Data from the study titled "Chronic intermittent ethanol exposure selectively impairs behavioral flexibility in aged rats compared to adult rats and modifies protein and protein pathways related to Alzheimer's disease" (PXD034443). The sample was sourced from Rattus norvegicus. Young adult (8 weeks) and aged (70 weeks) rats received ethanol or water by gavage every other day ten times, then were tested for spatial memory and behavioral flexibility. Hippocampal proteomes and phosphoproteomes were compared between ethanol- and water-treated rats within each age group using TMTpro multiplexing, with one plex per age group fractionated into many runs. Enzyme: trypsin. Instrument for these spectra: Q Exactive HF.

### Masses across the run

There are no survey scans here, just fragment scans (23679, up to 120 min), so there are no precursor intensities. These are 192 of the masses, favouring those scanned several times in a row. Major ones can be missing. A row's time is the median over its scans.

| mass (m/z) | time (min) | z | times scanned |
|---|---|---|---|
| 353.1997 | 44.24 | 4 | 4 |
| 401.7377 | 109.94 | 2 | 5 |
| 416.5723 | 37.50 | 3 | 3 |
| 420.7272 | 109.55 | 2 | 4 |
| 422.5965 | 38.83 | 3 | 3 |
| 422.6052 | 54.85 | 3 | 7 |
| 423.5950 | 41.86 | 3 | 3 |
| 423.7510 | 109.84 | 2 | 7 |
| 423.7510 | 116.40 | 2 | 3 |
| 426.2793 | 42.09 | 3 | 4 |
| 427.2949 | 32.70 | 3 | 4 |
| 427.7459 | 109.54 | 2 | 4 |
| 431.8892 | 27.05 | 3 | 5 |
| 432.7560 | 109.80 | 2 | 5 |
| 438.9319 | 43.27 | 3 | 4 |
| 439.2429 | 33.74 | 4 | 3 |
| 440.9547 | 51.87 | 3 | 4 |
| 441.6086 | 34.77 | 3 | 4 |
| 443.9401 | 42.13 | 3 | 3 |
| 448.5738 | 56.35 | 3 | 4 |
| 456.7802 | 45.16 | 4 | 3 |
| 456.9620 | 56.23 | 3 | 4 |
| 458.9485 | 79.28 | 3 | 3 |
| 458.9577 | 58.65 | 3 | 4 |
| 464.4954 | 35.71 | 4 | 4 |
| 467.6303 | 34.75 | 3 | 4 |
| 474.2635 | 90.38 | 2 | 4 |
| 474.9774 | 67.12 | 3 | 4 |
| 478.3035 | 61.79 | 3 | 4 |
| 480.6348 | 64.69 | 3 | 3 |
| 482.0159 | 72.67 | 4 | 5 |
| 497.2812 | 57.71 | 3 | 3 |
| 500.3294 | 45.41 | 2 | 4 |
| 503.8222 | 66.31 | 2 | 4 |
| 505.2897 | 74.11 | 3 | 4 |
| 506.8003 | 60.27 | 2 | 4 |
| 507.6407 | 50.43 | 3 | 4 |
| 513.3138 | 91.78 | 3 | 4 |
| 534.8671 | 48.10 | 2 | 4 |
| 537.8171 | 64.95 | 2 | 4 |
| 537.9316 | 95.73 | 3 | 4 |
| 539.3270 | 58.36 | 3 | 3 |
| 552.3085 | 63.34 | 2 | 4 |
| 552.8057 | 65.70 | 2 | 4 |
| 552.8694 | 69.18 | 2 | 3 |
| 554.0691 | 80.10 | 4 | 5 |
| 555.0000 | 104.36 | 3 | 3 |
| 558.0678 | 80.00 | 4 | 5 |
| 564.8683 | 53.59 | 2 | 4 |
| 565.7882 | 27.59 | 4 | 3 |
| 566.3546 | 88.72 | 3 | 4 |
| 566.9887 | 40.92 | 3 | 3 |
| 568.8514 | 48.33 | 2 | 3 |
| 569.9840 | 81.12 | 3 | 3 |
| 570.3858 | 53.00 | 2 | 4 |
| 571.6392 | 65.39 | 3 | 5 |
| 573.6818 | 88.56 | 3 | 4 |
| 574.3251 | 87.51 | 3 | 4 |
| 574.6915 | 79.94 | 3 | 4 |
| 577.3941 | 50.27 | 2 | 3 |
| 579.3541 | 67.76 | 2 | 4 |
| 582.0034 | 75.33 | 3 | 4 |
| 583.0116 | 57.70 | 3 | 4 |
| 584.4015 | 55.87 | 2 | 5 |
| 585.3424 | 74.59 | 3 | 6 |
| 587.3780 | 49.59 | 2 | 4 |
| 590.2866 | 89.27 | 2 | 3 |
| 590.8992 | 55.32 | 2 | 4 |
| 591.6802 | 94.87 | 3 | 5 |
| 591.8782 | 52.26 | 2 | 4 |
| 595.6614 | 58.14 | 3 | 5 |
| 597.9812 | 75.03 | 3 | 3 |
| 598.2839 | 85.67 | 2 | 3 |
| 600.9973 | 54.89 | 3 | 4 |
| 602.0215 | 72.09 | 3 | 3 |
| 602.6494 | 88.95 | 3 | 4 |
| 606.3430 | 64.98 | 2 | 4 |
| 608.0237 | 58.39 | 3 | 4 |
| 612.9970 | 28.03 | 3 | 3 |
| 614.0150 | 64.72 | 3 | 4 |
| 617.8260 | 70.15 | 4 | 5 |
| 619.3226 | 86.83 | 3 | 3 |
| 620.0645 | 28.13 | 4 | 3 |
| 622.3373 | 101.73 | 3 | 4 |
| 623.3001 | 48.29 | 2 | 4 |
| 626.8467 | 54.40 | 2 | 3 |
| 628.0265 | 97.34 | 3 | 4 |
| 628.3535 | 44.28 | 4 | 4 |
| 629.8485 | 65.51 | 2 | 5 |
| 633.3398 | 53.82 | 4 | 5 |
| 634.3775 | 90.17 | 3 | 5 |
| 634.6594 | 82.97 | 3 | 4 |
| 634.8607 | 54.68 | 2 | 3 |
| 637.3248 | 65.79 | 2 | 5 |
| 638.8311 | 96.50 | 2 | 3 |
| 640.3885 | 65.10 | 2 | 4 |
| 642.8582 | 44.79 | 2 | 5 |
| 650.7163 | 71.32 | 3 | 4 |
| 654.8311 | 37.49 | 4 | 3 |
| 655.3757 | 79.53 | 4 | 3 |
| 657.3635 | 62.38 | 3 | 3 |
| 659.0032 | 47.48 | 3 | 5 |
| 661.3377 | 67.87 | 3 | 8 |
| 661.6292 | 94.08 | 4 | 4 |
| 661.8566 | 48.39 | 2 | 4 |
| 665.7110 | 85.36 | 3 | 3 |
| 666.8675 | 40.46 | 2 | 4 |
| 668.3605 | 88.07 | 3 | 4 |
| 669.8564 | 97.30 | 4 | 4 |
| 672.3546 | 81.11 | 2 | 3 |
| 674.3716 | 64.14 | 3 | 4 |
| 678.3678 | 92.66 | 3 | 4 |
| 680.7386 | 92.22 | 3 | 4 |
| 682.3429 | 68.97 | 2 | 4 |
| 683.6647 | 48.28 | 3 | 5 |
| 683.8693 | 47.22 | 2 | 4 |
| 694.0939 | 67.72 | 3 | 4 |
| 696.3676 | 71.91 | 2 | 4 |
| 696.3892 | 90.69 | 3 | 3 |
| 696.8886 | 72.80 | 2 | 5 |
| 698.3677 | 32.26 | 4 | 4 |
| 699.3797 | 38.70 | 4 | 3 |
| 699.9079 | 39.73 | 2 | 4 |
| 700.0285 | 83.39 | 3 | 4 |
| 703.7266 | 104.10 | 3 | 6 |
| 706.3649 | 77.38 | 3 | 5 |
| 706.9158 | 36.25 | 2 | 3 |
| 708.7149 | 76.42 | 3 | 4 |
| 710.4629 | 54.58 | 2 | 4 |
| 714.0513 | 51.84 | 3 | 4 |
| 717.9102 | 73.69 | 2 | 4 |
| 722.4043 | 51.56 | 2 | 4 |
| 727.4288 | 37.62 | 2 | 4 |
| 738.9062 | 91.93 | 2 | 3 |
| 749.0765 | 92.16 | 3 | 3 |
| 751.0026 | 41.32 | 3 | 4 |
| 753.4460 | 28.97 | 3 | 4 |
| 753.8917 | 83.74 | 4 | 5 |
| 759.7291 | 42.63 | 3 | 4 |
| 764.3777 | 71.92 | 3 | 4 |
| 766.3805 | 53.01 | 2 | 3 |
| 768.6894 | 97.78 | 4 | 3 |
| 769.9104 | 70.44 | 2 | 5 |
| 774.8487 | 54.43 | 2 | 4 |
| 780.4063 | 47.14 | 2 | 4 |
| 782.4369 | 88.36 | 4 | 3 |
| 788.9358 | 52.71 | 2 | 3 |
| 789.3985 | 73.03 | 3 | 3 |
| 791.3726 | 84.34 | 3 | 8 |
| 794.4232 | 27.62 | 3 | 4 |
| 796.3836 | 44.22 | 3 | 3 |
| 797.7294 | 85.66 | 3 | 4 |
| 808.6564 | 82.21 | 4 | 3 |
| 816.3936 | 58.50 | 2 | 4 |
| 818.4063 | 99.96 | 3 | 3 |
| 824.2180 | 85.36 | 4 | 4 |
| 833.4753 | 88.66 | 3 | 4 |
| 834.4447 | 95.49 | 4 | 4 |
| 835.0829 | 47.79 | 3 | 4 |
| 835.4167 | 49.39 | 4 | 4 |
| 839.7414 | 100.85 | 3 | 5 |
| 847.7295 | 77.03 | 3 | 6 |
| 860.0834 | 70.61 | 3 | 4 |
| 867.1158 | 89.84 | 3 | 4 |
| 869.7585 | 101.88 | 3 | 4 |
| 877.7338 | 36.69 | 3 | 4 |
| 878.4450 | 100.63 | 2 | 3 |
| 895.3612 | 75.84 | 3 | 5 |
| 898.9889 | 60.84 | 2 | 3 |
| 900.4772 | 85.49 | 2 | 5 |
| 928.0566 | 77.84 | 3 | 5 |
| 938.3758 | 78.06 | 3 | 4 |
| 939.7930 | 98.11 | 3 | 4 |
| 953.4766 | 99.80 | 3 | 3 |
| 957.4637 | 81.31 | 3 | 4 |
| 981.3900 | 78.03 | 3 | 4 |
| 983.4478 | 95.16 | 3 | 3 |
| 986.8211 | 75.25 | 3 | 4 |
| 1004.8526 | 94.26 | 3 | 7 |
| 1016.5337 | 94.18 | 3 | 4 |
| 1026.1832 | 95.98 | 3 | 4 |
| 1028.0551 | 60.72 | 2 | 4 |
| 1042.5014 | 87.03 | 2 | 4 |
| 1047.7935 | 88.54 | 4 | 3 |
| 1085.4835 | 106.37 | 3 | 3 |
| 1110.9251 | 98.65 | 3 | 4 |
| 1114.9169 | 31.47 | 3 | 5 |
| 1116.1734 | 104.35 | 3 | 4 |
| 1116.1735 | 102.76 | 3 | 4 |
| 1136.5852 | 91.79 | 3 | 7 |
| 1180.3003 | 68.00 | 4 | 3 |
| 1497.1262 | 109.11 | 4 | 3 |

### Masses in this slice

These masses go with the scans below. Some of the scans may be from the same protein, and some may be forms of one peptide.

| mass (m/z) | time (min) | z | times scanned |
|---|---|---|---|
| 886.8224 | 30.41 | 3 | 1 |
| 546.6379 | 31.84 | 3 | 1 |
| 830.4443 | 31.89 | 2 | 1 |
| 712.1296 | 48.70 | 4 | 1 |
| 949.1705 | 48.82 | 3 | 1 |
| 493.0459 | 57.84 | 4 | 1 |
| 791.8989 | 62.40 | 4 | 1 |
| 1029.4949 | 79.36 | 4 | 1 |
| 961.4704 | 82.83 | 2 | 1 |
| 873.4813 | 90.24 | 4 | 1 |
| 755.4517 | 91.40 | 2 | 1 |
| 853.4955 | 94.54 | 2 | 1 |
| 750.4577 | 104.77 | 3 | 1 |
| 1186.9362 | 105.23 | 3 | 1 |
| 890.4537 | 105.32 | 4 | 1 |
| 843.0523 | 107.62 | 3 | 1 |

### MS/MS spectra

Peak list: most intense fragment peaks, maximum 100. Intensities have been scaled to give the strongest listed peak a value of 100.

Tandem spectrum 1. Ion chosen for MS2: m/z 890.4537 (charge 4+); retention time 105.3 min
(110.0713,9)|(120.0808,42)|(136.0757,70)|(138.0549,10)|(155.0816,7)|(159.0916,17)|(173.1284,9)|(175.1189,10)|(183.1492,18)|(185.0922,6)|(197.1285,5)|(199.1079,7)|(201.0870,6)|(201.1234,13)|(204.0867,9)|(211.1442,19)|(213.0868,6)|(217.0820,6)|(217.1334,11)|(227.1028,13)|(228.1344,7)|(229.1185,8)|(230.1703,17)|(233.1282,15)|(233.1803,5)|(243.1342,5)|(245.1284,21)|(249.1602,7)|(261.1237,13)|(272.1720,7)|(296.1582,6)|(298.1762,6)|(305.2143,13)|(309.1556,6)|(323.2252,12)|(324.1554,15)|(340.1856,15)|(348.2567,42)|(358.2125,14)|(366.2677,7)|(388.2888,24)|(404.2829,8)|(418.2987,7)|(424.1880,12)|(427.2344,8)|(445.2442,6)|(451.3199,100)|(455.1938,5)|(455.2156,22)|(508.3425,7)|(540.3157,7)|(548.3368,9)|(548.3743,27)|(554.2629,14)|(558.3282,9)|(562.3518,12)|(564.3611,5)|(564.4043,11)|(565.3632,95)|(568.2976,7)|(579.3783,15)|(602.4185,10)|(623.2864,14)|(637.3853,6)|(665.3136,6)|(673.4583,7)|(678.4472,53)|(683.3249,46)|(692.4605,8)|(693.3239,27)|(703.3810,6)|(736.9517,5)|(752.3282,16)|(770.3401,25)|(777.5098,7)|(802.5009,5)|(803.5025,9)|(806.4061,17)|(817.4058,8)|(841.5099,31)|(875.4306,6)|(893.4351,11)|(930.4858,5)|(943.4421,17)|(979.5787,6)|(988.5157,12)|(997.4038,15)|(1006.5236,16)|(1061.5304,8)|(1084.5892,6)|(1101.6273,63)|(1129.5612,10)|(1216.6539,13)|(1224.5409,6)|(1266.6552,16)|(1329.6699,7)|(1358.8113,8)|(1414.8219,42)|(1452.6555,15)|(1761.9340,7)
Fragment matches:
451.3199 → y1 +K(tmtpro)
565.3632 → y2 +N
678.4472 → y3 +I
841.5099 → y4 +Y
1101.6273 → y6 +PY
1216.6539 → y7 +D
201.1234 → b2 +SL
298.1762 → b3 +P
445.2442 → b4 +F
558.3282 → b5 +I
893.4351 → b8 +YGD
1006.5236 → b9 +I
1329.6699 → b12 +PPE
548.3368 → y2-NH3
427.2344 → b4-H2O
540.3157 → b5-H2O
703.3810 → b6-H2O
875.4306 → b8-H2O
988.5157 → b9-H2O
173.1284 → a2
324.1554 → internal-PPE
340.1856 → internal-EPL
358.2125 → internal-LPF
424.1880 → internal-PYY
455.1938 → internal-PPEM
455.2156 → internal-PLED
554.2629 → internal-YYIN
568.2976 → internal-PLEDL
683.3249 → internal-PLEDLD
693.3239 → internal-PFIYGD
120.0808 → imm F
136.0757 → imm Y
305.2143 → cleaved tag
Likeliest peptide: SLPFIYGDIPPEMVSEPLEDLDPYYINK(tmtpro)
How sure: 90%
Not ruled out: none in contention
From: Sodium channel protein type 2 subunit alpha (Scn2a, P04775)

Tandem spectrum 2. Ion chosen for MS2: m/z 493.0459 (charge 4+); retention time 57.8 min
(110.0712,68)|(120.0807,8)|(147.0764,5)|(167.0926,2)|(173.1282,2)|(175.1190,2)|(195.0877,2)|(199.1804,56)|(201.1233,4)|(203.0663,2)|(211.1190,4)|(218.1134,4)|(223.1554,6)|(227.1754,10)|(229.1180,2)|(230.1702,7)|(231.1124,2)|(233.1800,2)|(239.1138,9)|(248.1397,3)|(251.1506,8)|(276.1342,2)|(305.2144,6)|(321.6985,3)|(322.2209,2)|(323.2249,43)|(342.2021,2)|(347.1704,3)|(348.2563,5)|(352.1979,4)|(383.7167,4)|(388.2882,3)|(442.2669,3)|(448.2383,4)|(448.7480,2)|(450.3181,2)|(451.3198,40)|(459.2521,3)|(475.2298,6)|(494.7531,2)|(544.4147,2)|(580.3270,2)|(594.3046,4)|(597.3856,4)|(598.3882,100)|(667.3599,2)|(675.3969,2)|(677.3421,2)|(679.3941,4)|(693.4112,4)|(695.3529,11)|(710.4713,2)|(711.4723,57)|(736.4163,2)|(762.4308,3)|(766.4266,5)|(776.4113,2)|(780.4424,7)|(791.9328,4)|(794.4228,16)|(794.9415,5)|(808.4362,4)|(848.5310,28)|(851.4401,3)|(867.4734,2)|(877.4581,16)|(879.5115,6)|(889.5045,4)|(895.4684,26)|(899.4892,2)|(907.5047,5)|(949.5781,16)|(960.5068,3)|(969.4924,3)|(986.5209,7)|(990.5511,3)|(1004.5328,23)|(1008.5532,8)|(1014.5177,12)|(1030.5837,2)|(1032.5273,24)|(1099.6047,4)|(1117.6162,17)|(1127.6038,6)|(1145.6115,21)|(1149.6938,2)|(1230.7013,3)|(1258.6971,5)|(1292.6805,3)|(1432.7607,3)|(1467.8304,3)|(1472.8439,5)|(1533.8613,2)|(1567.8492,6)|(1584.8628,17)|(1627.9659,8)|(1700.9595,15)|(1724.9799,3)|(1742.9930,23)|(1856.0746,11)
Fragment matches:
451.3198 → y1 +K(tmtpro)
598.3882 → y2 +F
711.4723 → y3 +L
848.5310 → y4 +H
949.5781 → y5 +T
1149.6938 → y7 +TV
1258.6971 → b9
1533.8613 → y11-H2O
1230.7013 → a9
352.1979 → internal-THL
110.0712 → imm H
120.0807 → imm F
305.2144 → cleaved tag
Likeliest peptide: (tmtpro)-LLDSSTVTHLFK(tmtpro)
How sure: 99%
Not ruled out: none in contention
From: Proteasome subunit alpha type-6 (Psma6, P60901)

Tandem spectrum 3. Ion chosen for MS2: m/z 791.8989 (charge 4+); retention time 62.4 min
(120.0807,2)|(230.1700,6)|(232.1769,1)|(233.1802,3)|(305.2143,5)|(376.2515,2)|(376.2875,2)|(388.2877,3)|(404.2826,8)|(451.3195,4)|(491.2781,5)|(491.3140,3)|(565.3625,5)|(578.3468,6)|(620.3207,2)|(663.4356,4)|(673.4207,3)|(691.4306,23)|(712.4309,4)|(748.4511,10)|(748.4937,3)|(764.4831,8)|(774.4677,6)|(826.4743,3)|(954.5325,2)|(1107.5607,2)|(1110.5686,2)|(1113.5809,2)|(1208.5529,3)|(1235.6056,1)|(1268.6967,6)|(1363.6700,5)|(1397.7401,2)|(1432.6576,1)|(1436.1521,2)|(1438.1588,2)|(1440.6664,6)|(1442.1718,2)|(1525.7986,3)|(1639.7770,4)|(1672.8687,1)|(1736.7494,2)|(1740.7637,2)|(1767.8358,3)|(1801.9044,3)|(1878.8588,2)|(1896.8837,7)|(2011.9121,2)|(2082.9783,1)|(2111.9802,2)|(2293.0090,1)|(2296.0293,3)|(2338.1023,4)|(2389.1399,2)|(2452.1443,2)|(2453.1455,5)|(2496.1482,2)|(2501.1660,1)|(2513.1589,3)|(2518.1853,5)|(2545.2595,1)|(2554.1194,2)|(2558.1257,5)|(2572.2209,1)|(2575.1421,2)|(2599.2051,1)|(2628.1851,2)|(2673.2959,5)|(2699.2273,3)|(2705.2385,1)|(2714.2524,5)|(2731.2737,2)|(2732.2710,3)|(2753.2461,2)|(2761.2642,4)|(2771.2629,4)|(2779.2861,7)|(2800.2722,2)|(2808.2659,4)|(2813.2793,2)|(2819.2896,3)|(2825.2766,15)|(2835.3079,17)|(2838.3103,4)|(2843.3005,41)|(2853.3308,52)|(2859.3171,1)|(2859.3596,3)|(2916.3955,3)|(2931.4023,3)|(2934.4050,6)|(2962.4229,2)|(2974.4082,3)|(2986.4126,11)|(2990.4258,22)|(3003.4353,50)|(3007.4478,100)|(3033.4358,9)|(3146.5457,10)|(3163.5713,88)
Fragment matches: nothing assigned
Likeliest peptide: no peptide assigned

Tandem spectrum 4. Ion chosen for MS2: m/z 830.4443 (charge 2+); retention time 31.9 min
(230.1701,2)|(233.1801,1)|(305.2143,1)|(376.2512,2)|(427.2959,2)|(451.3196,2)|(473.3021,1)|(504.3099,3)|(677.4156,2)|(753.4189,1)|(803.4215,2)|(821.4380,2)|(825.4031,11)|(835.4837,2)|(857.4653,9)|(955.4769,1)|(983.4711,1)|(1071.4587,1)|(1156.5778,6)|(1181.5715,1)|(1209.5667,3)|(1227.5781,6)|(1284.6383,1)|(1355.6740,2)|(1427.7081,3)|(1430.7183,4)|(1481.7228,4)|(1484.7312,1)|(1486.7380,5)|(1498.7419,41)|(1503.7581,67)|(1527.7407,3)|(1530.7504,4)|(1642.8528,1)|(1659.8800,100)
Fragment matches:
451.3196 → y1 +K(tmtpro)
677.4156 → y3 +PE
835.4837 → y5 +SA
1156.5778 → y8 +PSD(na)
1284.6383 → y9 +Q
376.2512 → b1 +(tmtpro)-A
504.3099 → b2 +Q
825.4031 → b5 +PSD(na)
983.4711 → b7 +SA
1209.5667 → b9 +PE
955.4769 → a7
1181.5715 → a9
821.4380 → precursor-H2O++
1659.8800 → precursor
305.2143 → cleaved tag
Likeliest peptide: (tmtpro)-AQPSDSAPEK(tmtpro) plus a sodium ion in place of a proton (+21.982 Da), site not determined
How sure: 40%
Not ruled out: none in contention
From: Myc box-dependent-interacting protein 1 (Bin1, O08839), if the peptide is right

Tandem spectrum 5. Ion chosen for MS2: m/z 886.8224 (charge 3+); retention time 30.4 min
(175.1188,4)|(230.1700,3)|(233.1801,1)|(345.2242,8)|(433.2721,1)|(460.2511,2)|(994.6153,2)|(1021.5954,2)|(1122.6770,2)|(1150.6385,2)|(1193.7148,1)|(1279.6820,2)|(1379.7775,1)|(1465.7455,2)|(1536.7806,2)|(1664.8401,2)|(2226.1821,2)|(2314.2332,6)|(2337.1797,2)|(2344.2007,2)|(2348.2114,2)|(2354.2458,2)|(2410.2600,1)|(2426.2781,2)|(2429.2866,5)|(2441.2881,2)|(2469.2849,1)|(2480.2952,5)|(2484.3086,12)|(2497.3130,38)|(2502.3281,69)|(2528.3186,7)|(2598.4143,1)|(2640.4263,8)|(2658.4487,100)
Fragment matches:
175.1188 → y1 +R
345.2242 → y3 +AV
460.2511 → y4 +D
1021.5954 → y6 +K(tmtpro)E
1150.6385 → y7 +E
1279.6820 → y8 +E
1465.7455 → y10 +GE
1536.7806 → y11 +A
1664.8401 → y12 +Q
2226.1821 → y14 +K(tmtpro)E
433.2721 → b1 +(tmtpro)-Q
994.6153 → b3 +K(tmtpro)E
1122.6770 → b4 +Q
1193.7148 → b5 +A
1379.7775 → b7 +GE
2314.2332 → b12
2658.4487 → precursor
Likeliest peptide: (tmtpro)-QK(tmtpro)EQAGEEEK(tmtpro)EDAVR
How sure: 99%
Not ruled out: none in contention
From: Sodium channel protein type 2 subunit alpha (Scn2a, P04775)

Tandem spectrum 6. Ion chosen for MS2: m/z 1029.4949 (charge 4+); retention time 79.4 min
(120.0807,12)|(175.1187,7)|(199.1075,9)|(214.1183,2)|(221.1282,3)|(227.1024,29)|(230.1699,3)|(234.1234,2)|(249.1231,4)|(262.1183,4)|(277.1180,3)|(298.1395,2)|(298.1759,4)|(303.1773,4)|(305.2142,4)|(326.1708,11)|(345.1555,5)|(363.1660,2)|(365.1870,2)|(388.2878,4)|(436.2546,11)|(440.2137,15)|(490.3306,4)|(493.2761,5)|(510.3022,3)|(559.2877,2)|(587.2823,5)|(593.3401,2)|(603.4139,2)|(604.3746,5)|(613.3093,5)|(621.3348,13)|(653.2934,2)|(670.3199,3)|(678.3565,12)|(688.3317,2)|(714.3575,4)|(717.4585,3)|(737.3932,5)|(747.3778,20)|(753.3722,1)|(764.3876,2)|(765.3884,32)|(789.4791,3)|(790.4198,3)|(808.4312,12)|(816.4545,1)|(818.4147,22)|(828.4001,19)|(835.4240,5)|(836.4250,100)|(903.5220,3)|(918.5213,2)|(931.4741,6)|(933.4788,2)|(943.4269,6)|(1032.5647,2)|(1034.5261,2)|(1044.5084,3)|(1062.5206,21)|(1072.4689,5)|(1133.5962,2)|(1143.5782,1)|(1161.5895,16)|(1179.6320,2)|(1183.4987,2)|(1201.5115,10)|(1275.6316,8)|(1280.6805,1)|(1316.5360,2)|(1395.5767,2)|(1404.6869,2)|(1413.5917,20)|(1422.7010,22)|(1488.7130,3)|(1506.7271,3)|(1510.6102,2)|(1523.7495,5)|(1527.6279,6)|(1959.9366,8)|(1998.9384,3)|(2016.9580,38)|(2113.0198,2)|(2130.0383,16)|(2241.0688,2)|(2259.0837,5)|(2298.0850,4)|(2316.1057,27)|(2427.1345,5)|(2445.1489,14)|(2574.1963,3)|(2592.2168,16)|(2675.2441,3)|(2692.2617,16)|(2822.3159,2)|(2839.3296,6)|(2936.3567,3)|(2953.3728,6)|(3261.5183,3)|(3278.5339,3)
Fragment matches:
175.1187 → y1 +R
303.1773 → y2 +Q
613.3093 → y4 +FY
714.3575 → y5 +T
828.4001 → y6 +N
943.4269 → y7 +D
1072.4689 → y8 +E
1201.5115 → y9 +E
1316.5360 → y10 +D
1413.5917 → y11 +P
1527.6279 → y12 +N
1959.9366 → y13 +K(tmtpro)
2016.9580 → y14 +G
2130.0383 → y15 +I
2259.0837 → y16 +E
2316.1057 → y17 +G
2445.1489 → y18 +E
2592.2168 → y19 +F
436.2546 → b1 +(tmtpro)-M
493.2761 → b2 +G
621.3348 → b3 +Q
678.3565 → b4 +G
765.3884 → b5 +S
836.4250 → b6 +A
933.4788 → b7 +P
1062.5206 → b8 +E
1161.5895 → b9 +V
1275.6316 → b10 +N
1422.7010 → b11 +F
1523.7495 → b12 +T
1183.4987 → y9-H2O
1395.5767 → y11-H2O
1510.6102 → y12-NH3
1998.9384 → y14-H2O
2113.0198 → y15-NH3
2241.0688 → y16-H2O
2298.0850 → y17-H2O
2427.1345 → y18-H2O
2574.1963 → y19-H2O
2675.2441 → y20-H2O
2822.3159 → y21-H2O
2936.3567 → y22-H2O
3261.5183 → y25-H2O
747.3778 → b5-H2O
818.4147 → b6-H2O
1044.5084 → b8-H2O
1143.5782 → b9-H2O
1404.6869 → b11-H2O
1506.7271 → b12-NH3
593.3401 → a3
737.3932 → a5
808.4312 → a6
1034.5261 → a8
1133.5962 → a9
199.1075 → internal-PE-CO
214.1183 → internal-VN
221.1282 → internal-FT-CO
227.1024 → internal-PE
234.1234 → internal-NF-CO
249.1231 → internal-FT
262.1183 → internal-NF
277.1180 → internal-FE
298.1395 → internal-APE
326.1708 → internal-PEV
345.1555 → internal-NFT-H2O
363.1660 → internal-NFT
440.2137 → internal-PEVN
490.3306 → internal-GK(tmtpro)
587.2823 → internal-PEVNF
603.4139 → internal-IGK(tmtpro)
604.3746 → internal-GK(tmtpro)N
688.3317 → internal-PEVNFT
717.4585 → internal-IGK(tmtpro)N
120.0807 → imm F
305.2142 → cleaved tag
Likeliest peptide: (tmtpro)-MGQGSAPEVNFTFEGEIGK(tmtpro)NPDEEDNTFYQR
How sure: 99%
Not ruled out: none in contention
From: Latexin (Lxn, Q64361)

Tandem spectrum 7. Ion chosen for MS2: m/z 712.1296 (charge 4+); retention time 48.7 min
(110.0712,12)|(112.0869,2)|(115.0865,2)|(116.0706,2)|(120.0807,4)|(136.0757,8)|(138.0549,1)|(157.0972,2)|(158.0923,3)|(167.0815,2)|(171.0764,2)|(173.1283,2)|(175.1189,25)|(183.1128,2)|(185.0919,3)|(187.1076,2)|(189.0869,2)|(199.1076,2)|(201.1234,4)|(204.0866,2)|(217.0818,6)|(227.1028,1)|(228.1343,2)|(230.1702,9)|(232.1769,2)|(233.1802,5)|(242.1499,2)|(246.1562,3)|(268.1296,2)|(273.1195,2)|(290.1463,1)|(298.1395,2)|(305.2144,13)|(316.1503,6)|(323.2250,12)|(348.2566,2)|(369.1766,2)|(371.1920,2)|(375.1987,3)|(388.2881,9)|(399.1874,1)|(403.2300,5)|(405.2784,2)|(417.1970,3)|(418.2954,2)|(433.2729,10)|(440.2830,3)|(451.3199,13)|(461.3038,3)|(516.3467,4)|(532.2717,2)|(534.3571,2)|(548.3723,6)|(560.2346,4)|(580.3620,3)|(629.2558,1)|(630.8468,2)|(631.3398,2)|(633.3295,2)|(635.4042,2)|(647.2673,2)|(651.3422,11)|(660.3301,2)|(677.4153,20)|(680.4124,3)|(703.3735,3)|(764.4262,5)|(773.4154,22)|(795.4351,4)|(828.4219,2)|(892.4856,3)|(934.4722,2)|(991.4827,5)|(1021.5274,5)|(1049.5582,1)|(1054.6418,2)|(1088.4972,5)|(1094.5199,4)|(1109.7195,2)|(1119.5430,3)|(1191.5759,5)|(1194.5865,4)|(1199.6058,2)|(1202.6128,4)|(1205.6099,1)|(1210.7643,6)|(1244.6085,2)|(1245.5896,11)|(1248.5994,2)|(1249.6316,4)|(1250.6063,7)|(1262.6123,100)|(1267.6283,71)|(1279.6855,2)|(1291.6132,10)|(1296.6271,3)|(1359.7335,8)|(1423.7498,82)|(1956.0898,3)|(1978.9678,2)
Fragment matches:
451.3199 → y1 +K(tmtpro)
580.3620 → y2 +E
677.4153 → y3 +P
1109.7195 → y4 +K(tmtpro)
1210.7643 → y5 +T
1956.0898 → y12
217.0818 → b2 +TD
316.1503 → b3 +V
417.1970 → b4 +T
298.1395 → b3-H2O
399.1874 → b4-H2O
189.0869 → a2
136.0757 → imm Y
305.2144 → cleaved tag
Likeliest peptide: TDVTPSTTSPPSYDSVTK(tmtpro)PEK(tmtpro)
How sure: 90%
Not ruled out: none in contention
From: Sodium channel protein type 2 subunit alpha (Scn2a, P04775)

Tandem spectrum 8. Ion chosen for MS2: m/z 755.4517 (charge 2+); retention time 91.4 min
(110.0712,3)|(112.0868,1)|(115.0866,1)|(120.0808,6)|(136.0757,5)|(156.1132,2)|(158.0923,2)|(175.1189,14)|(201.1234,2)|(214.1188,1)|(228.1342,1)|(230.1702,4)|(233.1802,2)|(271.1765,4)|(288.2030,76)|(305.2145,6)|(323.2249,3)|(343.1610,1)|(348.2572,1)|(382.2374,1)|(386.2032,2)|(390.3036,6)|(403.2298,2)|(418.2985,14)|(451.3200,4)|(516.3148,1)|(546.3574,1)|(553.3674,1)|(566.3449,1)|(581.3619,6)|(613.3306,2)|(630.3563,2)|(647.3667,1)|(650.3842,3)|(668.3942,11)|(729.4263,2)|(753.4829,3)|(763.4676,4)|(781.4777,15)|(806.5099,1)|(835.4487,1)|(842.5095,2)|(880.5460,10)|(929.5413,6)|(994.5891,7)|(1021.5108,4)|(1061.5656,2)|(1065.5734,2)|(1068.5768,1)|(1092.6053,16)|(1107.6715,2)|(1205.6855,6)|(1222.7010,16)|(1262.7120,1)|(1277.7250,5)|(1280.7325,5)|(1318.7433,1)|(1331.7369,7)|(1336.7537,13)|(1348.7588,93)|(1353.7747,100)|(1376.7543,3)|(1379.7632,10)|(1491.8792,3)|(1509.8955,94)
Fragment matches:
175.1189 → y1 +R
288.2030 → y2 +L
403.2298 → y3 +D
516.3148 → y4 +L
630.3563 → y5 +N
729.4263 → y6 +V
842.5095 → y7 +L
929.5413 → y8 +S
1092.6053 → y9 +Y
418.2985 → b1 +(tmtpro)-L
581.3619 → b2 +Y
668.3942 → b3 +S
781.4777 → b4 +L
880.5460 → b5 +V
994.5891 → b6 +N
1107.6715 → b7 +L
1222.7010 → b8 +D
158.0923 → y1-NH3
271.1765 → y2-NH3
386.2032 → y3-NH3
613.3306 → y5-NH3
650.3842 → b3-H2O
763.4676 → b4-H2O
390.3036 → a1
553.3674 → a2
753.4829 → a4
1509.8955 → precursor
343.1610 → internal-NLD
112.0868 → imm R-NH3
136.0757 → imm Y
305.2145 → cleaved tag
Likeliest peptide: (tmtpro)-LYSLVNLDLR
How sure: 99%
Not ruled out: none in contention
From: Nischarin (Nisch, Q4G017)

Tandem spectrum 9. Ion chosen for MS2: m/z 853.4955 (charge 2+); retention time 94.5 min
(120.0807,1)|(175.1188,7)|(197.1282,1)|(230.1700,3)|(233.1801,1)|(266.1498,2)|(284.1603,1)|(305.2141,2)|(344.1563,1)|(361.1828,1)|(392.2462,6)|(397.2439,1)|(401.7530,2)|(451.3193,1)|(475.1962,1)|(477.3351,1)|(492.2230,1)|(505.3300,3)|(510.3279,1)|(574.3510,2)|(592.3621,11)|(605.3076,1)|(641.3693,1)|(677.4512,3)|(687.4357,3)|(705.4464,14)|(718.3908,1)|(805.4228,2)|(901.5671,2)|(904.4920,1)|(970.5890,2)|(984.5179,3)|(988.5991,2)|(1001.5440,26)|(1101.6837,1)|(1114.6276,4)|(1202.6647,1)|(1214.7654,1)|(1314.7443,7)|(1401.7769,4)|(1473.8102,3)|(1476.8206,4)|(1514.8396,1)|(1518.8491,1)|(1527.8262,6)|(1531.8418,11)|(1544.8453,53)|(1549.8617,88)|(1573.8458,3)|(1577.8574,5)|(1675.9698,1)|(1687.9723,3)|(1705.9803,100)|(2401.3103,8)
Fragment matches:
175.1188 → y1 +R
361.1828 → y3 +GE
492.2230 → y4 +M
605.3076 → y5 +L
718.3908 → y6 +L
805.4228 → y7 +S
904.4920 → y8 +V
1001.5440 → y9 +P
1114.6276 → y10 +I
1314.7443 → y12 +LS
392.2462 → b1 +(tmtpro)-S
505.3300 → b2 +L
592.3621 → b3 +S
705.4464 → b4 +I
901.5671 → b6 +PV
988.5991 → b7 +S
1101.6837 → b8 +L
1214.7654 → b9 +L
344.1563 → y3-NH3
475.1962 → y4-NH3
984.5179 → y9-NH3
574.3510 → b3-H2O
687.4357 → b4-H2O
970.5890 → b7-H2O
477.3351 → a2
677.4512 → a4
1705.9803 → precursor
266.1498 → internal-PVS-H2O
284.1603 → internal-PVS
397.2439 → internal-SIPV
510.3279 → internal-PVSLL
641.3693 → internal-PVSLLM
305.2141 → cleaved tag
Likeliest peptide: (tmtpro)-SLSIPVSLLMGER
How sure: 99%
Not ruled out: none in contention
From: Lysosomal alpha-glucosidase (Gaa, Q6P7A9)

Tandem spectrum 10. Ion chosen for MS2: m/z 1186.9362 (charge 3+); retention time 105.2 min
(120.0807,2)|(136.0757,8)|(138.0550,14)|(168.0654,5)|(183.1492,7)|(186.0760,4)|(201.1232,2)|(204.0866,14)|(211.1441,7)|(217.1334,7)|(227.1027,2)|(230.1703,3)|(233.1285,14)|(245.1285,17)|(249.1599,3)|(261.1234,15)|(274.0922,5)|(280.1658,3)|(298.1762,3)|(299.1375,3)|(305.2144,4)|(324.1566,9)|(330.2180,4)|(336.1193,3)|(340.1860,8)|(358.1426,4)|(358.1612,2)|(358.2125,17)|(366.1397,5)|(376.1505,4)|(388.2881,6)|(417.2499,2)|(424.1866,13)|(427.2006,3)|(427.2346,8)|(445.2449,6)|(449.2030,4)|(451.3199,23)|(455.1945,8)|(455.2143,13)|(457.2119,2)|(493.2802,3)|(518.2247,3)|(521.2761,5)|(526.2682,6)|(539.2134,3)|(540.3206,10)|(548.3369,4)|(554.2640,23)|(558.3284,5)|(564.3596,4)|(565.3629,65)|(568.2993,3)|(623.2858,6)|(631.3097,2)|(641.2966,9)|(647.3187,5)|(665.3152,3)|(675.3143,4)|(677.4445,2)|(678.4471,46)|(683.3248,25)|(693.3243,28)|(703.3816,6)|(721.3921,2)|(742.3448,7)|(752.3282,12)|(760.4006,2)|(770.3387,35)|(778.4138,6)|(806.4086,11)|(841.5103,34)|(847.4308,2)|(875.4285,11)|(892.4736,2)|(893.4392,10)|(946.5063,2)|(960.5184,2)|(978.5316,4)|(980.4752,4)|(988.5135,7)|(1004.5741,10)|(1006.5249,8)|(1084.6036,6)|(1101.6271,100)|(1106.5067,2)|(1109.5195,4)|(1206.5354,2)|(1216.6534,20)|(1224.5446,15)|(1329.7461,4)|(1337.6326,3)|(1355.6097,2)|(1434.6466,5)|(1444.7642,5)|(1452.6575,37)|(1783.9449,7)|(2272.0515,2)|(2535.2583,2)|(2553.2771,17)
The same neutral mass as scan 1, at another charge and at about the same time. The peaks in common include that scan's b8, b9, y1, y2, y3, y4, y6 and y7.
Fragment matches:
451.3199 → y1 +K(tmtpro)
565.3629 → y2 +N
678.4471 → y3 +I
841.5103 → y4 +Y
1004.5741 → y5 +Y
1101.6271 → y6 +P
1216.6534 → y7 +D
1329.7461 → y8 +L
1444.7642 → y9 +D
1783.9449 → y12 +PLE
892.4736 → y12++
2553.2771 → y19
201.1232 → b2 +SL
298.1762 → b3 +P
445.2449 → b4 +F
558.3284 → b5 +I
721.3921 → b6 +Y
778.4138 → b7 +G
893.4392 → b8 +D
1006.5249 → b9 +I
548.3369 → y2-NH3
1084.6036 → y6-NH3
2535.2583 → y19-H2O
280.1658 → b3-H2O
427.2346 → b4-H2O
540.3206 → b5-H2O
703.3816 → b6-H2O
760.4006 → b7-H2O
875.4285 → b8-H2O
988.5135 → b9-H2O
417.2499 → a4
978.5316 → a9
183.1492 → internal-LP-CO
211.1441 → internal-LP
217.1334 → internal-PF-CO
227.1027 → internal-PE
233.1285 → internal-PY-CO
245.1285 → internal-PF
261.1234 → internal-PY
324.1566 → internal-PPE
336.1193 → internal-YGD
340.1860 → internal-EPL
358.1426 → internal-PEM
358.1612 → internal-LED
358.2125 → internal-LPF
376.1505 → internal-DPY
424.1866 → internal-PYY
449.2030 → internal-IYGD
455.1945 → internal-PPEM
455.2143 → internal-PLED
457.2119 → internal-PEMV
521.2761 → internal-PFIY
539.2134 → internal-DPYY
554.2640 → internal-YYIN
568.2993 → internal-PLEDL
641.2966 → internal-PPEMVS
683.3248 → internal-PLEDLD
693.3243 → internal-PFIYGD
120.0807 → imm F
136.0757 → imm Y
305.2144 → cleaved tag
Likeliest peptide: SLPFIYGDIPPEMVSEPLEDLDPYYINK(tmtpro)
How sure: 99%
Not ruled out: none in contention
From: Sodium channel protein type 2 subunit alpha (Scn2a, P04775)

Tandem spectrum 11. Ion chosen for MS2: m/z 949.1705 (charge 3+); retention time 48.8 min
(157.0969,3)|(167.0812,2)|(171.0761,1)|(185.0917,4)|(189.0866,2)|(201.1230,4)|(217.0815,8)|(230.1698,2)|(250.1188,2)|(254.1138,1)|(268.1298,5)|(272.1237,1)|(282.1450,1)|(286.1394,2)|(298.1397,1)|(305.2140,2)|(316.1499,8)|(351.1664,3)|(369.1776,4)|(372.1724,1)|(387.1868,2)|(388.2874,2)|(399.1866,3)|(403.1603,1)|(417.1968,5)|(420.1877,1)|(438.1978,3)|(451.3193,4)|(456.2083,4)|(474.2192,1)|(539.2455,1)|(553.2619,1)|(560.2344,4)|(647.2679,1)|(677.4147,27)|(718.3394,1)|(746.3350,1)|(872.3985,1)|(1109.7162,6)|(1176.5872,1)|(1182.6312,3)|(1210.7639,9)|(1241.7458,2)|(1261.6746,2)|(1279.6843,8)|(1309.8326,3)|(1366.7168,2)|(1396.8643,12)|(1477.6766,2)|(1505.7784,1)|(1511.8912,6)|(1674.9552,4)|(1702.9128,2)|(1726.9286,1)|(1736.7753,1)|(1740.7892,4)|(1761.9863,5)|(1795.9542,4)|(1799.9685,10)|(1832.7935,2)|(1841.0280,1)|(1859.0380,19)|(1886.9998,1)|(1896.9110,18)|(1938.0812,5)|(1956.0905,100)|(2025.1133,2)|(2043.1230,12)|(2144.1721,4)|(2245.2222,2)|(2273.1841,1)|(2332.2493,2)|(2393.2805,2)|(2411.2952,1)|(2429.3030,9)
The same neutral mass as scan 7, in a different charge state and at about the same time. The peaks in common include that scan's b2, b3, b4, y1, y3, y4, y5 and y12.
Fragment matches:
451.3193 → y1 +K(tmtpro)
677.4147 → y3 +PE
1109.7162 → y4 +K(tmtpro)
1210.7639 → y5 +T
1309.8326 → y6 +V
1396.8643 → y7 +S
1511.8912 → y8 +D
1674.9552 → y9 +Y
1761.9863 → y10 +S
1859.0380 → y11 +P
1956.0905 → y12 +P
2043.1230 → y13 +S
2144.1721 → y14 +T
2245.2222 → y15 +T
2332.2493 → y16 +S
2429.3030 → y17 +P
217.0815 → b2 +TD
316.1499 → b3 +V
417.1968 → b4 +T
1736.7753 → b17
1841.0280 → y11-H2O
1938.0812 → y12-H2O
2025.1133 → y13-H2O
2411.2952 → y17-H2O
298.1397 → b3-H2O
399.1866 → b4-H2O
872.3985 → b9-H2O
189.0866 → a2
157.0969 → internal-PS-CO
167.0812 → internal-PS-H2O
185.0917 → internal-PS
201.1230 → internal-VT
268.1298 → internal-TPS-H2O
282.1450 → internal-SPP
286.1394 → internal-TPS
369.1776 → internal-SPPS
387.1868 → internal-TPST
474.2192 → internal-PSTTS
560.2344 → internal-PPSYD
647.2679 → internal-PPSYDS
305.2140 → cleaved tag
Likeliest peptide: TDVTPSTTSPPSYDSVTK(tmtpro)PEK(tmtpro)
How sure: 99%
Not ruled out: none in contention
From: Sodium channel protein type 2 subunit alpha (Scn2a, P04775)

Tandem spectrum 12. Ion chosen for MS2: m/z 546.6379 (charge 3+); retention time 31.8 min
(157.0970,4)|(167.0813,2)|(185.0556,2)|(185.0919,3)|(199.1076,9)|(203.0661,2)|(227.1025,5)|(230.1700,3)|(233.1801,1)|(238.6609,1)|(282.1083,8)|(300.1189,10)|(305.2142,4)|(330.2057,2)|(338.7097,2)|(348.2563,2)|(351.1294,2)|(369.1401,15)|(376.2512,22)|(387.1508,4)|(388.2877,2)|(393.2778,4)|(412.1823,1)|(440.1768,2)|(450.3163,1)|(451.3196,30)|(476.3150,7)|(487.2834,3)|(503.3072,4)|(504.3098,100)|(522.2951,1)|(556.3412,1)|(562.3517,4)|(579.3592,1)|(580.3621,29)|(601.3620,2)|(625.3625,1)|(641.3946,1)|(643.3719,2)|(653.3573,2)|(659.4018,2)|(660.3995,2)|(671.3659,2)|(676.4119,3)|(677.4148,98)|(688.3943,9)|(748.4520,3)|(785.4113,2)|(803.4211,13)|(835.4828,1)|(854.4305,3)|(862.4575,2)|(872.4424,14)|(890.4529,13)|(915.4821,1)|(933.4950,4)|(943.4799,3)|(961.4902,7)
Fragment matches:
451.3196 → y1 +K(tmtpro)
580.3621 → y2 +E
677.4148 → y3 +P
748.4520 → y4 +A
835.4828 → y5 +S
376.2512 → b1 +(tmtpro)-A
504.3098 → b2 +Q
601.3620 → b3 +P
688.3943 → b4 +S
803.4211 → b5 +D
890.4529 → b6 +S
961.4902 → b7 +A
562.3517 → y2-H2O
659.4018 → y3-H2O
330.2057 → y3-H2O++
487.2834 → b2-NH3
671.3659 → b4-NH3
785.4113 → b5-H2O
872.4424 → b6-H2O
943.4799 → b7-H2O
348.2563 → a1
476.3150 → a2
660.3995 → a4
862.4575 → a6
933.4950 → a7
157.0970 → internal-PS-CO
167.0813 → internal-PS-H2O
185.0556 → internal-SD-H2O
185.0919 → internal-PS
199.1076 → internal-PE-CO
203.0661 → internal-SD
227.1025 → internal-PE
282.1083 → internal-PSD-H2O
300.1189 → internal-PSD
387.1508 → internal-PSDS
305.2142 → cleaved tag
Likeliest peptide: (tmtpro)-AQPSDSAPEK(tmtpro)
How sure: 99%
Not ruled out: none in contention
From: Myc box-dependent-interacting protein 1 (Bin1, O08839)

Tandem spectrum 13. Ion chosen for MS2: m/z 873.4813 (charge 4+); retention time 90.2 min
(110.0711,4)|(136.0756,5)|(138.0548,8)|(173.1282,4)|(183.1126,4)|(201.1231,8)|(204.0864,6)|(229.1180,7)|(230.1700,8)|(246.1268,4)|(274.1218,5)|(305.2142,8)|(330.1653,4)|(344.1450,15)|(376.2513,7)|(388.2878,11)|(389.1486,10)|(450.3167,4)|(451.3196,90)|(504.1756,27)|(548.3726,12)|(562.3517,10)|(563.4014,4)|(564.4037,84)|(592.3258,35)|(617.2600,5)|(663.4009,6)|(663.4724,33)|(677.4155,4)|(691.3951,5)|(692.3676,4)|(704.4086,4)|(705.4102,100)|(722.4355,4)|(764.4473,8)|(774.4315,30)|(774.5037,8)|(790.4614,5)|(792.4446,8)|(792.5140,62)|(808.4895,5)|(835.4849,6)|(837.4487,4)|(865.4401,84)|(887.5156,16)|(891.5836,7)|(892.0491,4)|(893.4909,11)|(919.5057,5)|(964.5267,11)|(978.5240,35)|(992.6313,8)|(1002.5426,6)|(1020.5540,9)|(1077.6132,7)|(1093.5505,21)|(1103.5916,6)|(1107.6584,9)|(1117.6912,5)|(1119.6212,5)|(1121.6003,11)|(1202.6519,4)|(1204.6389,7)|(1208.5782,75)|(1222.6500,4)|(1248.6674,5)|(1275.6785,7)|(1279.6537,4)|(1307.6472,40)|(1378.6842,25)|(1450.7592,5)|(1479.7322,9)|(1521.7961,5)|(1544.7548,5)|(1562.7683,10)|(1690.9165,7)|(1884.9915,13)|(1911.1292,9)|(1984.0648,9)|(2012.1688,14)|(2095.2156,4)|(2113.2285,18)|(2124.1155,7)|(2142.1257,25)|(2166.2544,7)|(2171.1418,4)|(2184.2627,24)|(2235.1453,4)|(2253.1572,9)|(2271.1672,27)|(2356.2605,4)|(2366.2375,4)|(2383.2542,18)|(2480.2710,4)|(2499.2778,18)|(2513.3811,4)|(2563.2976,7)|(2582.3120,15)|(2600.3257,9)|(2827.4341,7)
Fragment matches:
451.3196 → y1 +K(tmtpro)
564.4037 → y2 +L
663.4724 → y3 +V
792.5140 → y4 +E
891.5836 → y5 +V
992.6313 → y6 +T
1107.6584 → y7 +D
1911.1292 → y11
2012.1688 → y12 +T
2113.2285 → y13 +T
2184.2627 → y14 +A
2513.3811 → y17 +DDV
376.2513 → b1 +(tmtpro)-A
592.3258 → b3 +SE
705.4102 → b4 +I
865.4401 → b5 +C(cam)
978.5240 → b6 +L
1093.5505 → b7 +D
1208.5782 → b8 +D
1307.6472 → b9 +V
1378.6842 → b10 +A
1479.7322 → b11 +T
2142.1257 → b14 +TEK(tmtpro)
2271.1672 → b15 +E
2499.2778 → b17 +LD
2600.3257 → b18 +T
774.5037 → y4-H2O
2095.2156 → y13-H2O
2166.2544 → y14-H2O
1562.7683 → b12-H2O
2124.1155 → b14-H2O
2253.1572 → b15-H2O
2366.2375 → b16-H2O
2582.3120 → b18-H2O
677.4155 → a4
837.4487 → a5
1279.6537 → a9
173.1282 → internal-TV-CO
183.1126 → internal-TV-H2O
201.1231 → internal-TV
229.1180 → internal-LD
246.1268 → internal-IC(cam)-CO
274.1218 → internal-IC(cam)
330.1653 → internal-SEI
344.1450 → internal-LDD
389.1486 → internal-C(cam)LD
504.1756 → internal-C(cam)LDD
562.3517 → internal-EK(tmtpro)
663.4009 → internal-TEK(tmtpro)
691.3951 → internal-EK(tmtpro)E
764.4473 → internal-TTEK(tmtpro)
790.4614 → internal-K(tmtpro)ELD
792.4446 → internal-TEK(tmtpro)E
305.2142 → cleaved tag
Likeliest peptide: (tmtpro)-ASEIC(cam)LDDVATTEK(tmtpro)ELDTVEVLK(tmtpro)
How sure: 99%
Not ruled out: none in contention
From: Nischarin (Nisch, Q4G017)

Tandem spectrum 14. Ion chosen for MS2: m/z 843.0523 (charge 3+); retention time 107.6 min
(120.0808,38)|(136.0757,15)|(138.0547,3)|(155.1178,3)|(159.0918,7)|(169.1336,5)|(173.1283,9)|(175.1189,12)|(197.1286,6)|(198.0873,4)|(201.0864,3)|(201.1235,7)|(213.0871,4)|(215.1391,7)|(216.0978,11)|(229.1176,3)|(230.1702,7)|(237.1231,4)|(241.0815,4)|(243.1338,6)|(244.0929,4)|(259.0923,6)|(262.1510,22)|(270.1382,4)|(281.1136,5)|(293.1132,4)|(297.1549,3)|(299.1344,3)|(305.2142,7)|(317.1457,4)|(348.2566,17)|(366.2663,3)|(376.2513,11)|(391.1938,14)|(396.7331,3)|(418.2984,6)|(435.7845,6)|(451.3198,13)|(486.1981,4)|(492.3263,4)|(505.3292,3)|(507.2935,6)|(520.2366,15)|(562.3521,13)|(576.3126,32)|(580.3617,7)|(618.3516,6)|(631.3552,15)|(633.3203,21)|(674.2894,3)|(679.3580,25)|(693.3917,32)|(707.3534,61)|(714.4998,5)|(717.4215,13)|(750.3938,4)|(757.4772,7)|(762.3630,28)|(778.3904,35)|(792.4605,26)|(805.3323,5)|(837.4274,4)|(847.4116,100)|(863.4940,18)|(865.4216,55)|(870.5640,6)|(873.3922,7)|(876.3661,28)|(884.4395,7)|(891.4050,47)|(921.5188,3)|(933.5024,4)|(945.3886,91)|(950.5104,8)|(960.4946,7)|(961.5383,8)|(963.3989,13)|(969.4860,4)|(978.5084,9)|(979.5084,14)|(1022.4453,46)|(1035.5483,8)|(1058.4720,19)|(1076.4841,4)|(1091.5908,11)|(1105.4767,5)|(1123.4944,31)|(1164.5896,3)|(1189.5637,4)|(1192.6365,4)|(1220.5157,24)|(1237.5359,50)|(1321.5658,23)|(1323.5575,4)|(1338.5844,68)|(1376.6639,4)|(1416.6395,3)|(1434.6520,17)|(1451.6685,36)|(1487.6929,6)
Fragment matches:
175.1189 → y1 +R
262.1510 → y2 +S
391.1938 → y3 +E
520.2366 → y4 +E
633.3203 → y5 +L
762.3630 → y6 +E
891.4050 → y7 +E
1022.4453 → y8 +M
1123.4944 → y9 +T
1237.5359 → y10 +N
1338.5844 → y11 +T
1451.6685 → y12 +L
376.2513 → b1 +(tmtpro)-A
507.2935 → b2 +M
674.2894 → b3 +S(ph)
805.3323 → b4 +M
876.3661 → b5 +A
963.3989 → b6 +S
1076.4841 → b7 +I
1189.5637 → b8 +L
873.3922 → y7-H2O
1105.4767 → y9-H2O
1220.5157 → y10-NH3
1321.5658 → y11-NH3
1434.6520 → y12-NH3
576.3126 → b3-H3PO4
707.3534 → b4-H3PO4
778.3904 → b5-H3PO4
865.4216 → b6-H3PO4
945.3886 → b6-H2O
978.5084 → b7-H3PO4
1058.4720 → b7-H2O
1091.5908 → b8-H3PO4
1192.6365 → b9-H3PO4
1487.6929 → b11-H2O
348.2566 → a1
173.1283 → internal-SI-CO
197.1286 → internal-LT-H2O
198.0873 → internal-TN-H2O
201.1235 → internal-SI
215.1391 → internal-LT
216.0978 → internal-TN
241.0815 → internal-EE-H2O
243.1338 → internal-EL
259.0923 → internal-EE
299.1344 → internal-TNT-H2O
317.1457 → internal-TNT
305.2142 → cleaved tag
Likeliest peptide: (tmtpro)-AMS(ph)MASILTNTMEELEESR
How sure: 99%
Not ruled out: none in contention
From: Sodium channel protein type 2 subunit alpha (Scn2a, P04775)

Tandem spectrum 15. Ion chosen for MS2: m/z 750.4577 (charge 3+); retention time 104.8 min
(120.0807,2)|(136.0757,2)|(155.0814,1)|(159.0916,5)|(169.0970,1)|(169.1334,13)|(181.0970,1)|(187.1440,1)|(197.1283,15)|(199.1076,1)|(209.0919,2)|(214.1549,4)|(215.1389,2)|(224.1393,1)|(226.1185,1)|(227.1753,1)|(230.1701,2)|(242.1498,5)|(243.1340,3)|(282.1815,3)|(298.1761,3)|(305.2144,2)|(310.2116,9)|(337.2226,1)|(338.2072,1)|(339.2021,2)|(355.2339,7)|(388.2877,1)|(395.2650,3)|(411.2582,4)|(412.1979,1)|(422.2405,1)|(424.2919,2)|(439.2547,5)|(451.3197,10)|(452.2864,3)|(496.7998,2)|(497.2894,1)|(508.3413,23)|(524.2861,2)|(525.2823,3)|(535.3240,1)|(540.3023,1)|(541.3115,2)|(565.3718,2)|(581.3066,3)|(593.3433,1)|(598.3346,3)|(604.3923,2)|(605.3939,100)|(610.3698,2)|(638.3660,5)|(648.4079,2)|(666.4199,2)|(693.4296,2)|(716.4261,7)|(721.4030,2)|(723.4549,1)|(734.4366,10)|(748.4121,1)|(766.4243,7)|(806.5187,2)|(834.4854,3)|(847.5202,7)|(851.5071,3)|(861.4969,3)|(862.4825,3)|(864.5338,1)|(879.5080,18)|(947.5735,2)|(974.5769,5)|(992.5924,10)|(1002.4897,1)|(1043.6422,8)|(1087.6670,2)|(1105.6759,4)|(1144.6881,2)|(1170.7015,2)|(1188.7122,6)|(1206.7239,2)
Fragment matches:
451.3197 → y1 +K(tmtpro)
508.3413 → y2 +G
605.3939 → y3 +P
734.4366 → y4 +E
847.5202 → y5 +L
1043.6422 → y7 +PV
1144.6881 → y8 +T
242.1498 → b2 +QL
355.2339 → b3 +L
541.3115 → b4 +W
598.3346 → b5 +G
766.4243 → b7 +PA
879.5080 → b8 +L
992.5924 → b9 +L
1105.6759 → b10 +I
1206.7239 → b11 +T
716.4261 → y4-H2O
224.1393 → b2-H2O
337.2226 → b3-H2O
338.2072 → b3-NH3
524.2861 → b4-NH3
581.3066 → b5-NH3
748.4121 → b7-H2O
861.4969 → b8-H2O
862.4825 → b8-NH3
974.5769 → b9-H2O
1087.6670 → b10-H2O
1188.7122 → b11-H2O
214.1549 → a2
155.0814 → internal-GP
169.0970 → internal-PA
169.1334 → internal-PV-CO
181.0970 → internal-TP-H2O
187.1440 → internal-IT-CO
197.1283 → internal-PV
199.1076 → internal-TP
215.1389 → internal-IT
226.1185 → internal-GPA
227.1753 → internal-LL
243.1340 → internal-LE
282.1815 → internal-PAL
298.1761 → internal-TPV
310.2116 → internal-PVL
339.2021 → internal-GPAL
395.2650 → internal-PALL
411.2582 → internal-ITPV
412.1979 → internal-WGPA
439.2547 → internal-PVLE
159.0916 → imm W
305.2144 → cleaved tag
Likeliest peptide: QLLWGPALLITPVLEPGK(tmtpro)
How sure: 99%
Not ruled out: none in contention
From: Lysosomal alpha-glucosidase (Gaa, Q6P7A9)

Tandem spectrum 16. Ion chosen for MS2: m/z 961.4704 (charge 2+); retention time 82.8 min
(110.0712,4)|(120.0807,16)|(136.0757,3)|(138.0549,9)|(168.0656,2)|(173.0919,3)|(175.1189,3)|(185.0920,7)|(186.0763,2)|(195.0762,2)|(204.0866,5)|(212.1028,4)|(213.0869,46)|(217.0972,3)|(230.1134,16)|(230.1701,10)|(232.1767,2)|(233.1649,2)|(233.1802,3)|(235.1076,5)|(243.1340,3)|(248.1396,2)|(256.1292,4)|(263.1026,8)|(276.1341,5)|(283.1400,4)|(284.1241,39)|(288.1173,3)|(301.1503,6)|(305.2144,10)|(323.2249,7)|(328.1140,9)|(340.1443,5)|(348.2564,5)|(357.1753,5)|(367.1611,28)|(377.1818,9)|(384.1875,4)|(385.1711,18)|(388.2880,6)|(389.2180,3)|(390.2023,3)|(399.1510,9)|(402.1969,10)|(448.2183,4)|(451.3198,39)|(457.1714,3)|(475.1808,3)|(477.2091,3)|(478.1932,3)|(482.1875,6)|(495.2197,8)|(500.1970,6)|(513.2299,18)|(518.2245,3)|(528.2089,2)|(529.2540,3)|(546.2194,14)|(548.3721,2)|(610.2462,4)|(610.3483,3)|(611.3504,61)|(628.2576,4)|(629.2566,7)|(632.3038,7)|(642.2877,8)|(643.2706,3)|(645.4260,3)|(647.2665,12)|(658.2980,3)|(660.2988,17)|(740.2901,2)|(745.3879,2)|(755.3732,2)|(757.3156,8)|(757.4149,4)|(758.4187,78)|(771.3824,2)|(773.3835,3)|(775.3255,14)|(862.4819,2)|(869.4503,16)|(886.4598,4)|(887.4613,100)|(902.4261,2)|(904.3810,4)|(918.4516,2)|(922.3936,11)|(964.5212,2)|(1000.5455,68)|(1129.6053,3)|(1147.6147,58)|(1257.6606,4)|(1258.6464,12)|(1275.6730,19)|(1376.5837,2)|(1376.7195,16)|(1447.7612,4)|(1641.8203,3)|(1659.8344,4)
Fragment matches:
451.3198 → y1 +K(tmtpro)
611.3504 → y2 +C(cam)
758.4187 → y3 +F
887.4613 → y4 +E
1000.5455 → y5 +I
1147.6147 → y6 +F
1275.6730 → y7 +Q
1376.7195 → y8 +T
1447.7612 → y9 +A
1659.8344 → y11 +PD
263.1026 → b2 +FD
475.1808 → b4 +PD
546.2194 → b5 +A
647.2665 → b6 +T
775.3255 → b7 +Q
922.3936 → b8 +F
869.4503 → y4-H2O
1129.6053 → y6-H2O
1257.6606 → y7-H2O
1258.6464 → y7-NH3
773.3835 → y10-NH3++
1641.8203 → y11-H2O
457.1714 → b4-H2O
528.2089 → b5-H2O
629.2566 → b6-H2O
757.3156 → b7-H2O
904.3810 → b8-H2O
235.1076 → a2
518.2245 → a5
173.0919 → internal-AT
185.0920 → internal-DP-CO
212.1028 → internal-TQ-H2O
213.0869 → internal-DP
230.1134 → internal-TQ
243.1340 → internal-IE
248.1396 → internal-QF-CO
276.1341 → internal-QF
283.1400 → internal-ATQ-H2O
284.1241 → internal-PDA
288.1173 → internal-DAT
301.1503 → internal-ATQ
328.1140 → internal-DPD
377.1818 → internal-TQF
385.1711 → internal-PDAT
389.2180 → internal-QFI
390.2023 → internal-FIE
399.1510 → internal-DPDA
448.2183 → internal-ATQF
513.2299 → internal-PDATQ
660.2988 → internal-PDATQF
120.0807 → imm F
305.2144 → cleaved tag
Likeliest peptide: FDPDATQFIEFC(cam)K(tmtpro)
How sure: 99%
Not ruled out: none in contention
From: Sodium channel protein type 2 subunit alpha (Scn2a, P04775) (or a close relative)

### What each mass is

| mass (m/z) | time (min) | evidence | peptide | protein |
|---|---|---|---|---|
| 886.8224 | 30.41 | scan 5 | (tmtpro)-QK(tmtpro)EQAGEEEK(tmtpro)EDAVR | Scn2a |
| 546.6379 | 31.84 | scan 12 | (tmtpro)-AQPSDSAPEK(tmtpro) | Bin1 |
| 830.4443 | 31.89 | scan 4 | (tmtpro)-AQPSDSAPEK(tmtpro) with a sodium ion in place of a proton (+21.982 Da) (unlocalised) (only a guess) | Bin1, if the peptide is right |
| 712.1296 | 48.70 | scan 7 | TDVTPSTTSPPSYDSVTK(tmtpro)PEK(tmtpro) | Scn2a |
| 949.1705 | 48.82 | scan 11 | TDVTPSTTSPPSYDSVTK(tmtpro)PEK(tmtpro) | Scn2a |
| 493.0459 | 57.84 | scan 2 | (tmtpro)-LLDSSTVTHLFK(tmtpro) | Psma6 |
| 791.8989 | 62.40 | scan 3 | unassigned | - |
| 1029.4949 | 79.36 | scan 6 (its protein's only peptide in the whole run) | (tmtpro)-MGQGSAPEVNFTFEGEIGK(tmtpro)NPDEEDNTFYQR | Lxn (rests on one peptide) |
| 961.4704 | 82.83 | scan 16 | FDPDATQFIEFC(cam)K(tmtpro) | Scn2a (or a close relative) |
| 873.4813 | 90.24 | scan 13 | (tmtpro)-ASEIC(cam)LDDVATTEK(tmtpro)ELDTVEVLK(tmtpro) | Nisch |
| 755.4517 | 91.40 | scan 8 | (tmtpro)-LYSLVNLDLR | Nisch |
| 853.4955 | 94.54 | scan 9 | (tmtpro)-SLSIPVSLLMGER | Gaa |
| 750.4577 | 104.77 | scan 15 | QLLWGPALLITPVLEPGK(tmtpro) | Gaa |
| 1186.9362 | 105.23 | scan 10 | SLPFIYGDIPPEMVSEPLEDLDPYYINK(tmtpro) | Scn2a |
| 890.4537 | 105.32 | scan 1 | SLPFIYGDIPPEMVSEPLEDLDPYYINK(tmtpro) | Scn2a |
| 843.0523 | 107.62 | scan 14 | (tmtpro)-AMS(ph)MASILTNTMEELEESR | Scn2a |

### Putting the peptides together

- Scans 1, 5, 7, 10, 11, 14 and 16: 5 peptides of Sodium channel protein type 2 subunit alpha (Scn2a, P04775). These scans cover residues 61-88, 510-524, 704-722, 1805-1817 and 1963-1983 of its 2005 residues. 1 of the peptides could also come from a close relative.
- Scans 8 and 13: 2 peptides of Nischarin (Nisch, Q4G017). These scans cover residues 377-386 and 433-455 of its 1502 residues.
- Scans 9 and 15: 2 peptides of Lysosomal alpha-glucosidase (Gaa, Q6P7A9). These scans cover residues 743-760 and 935-947 of its 953 residues.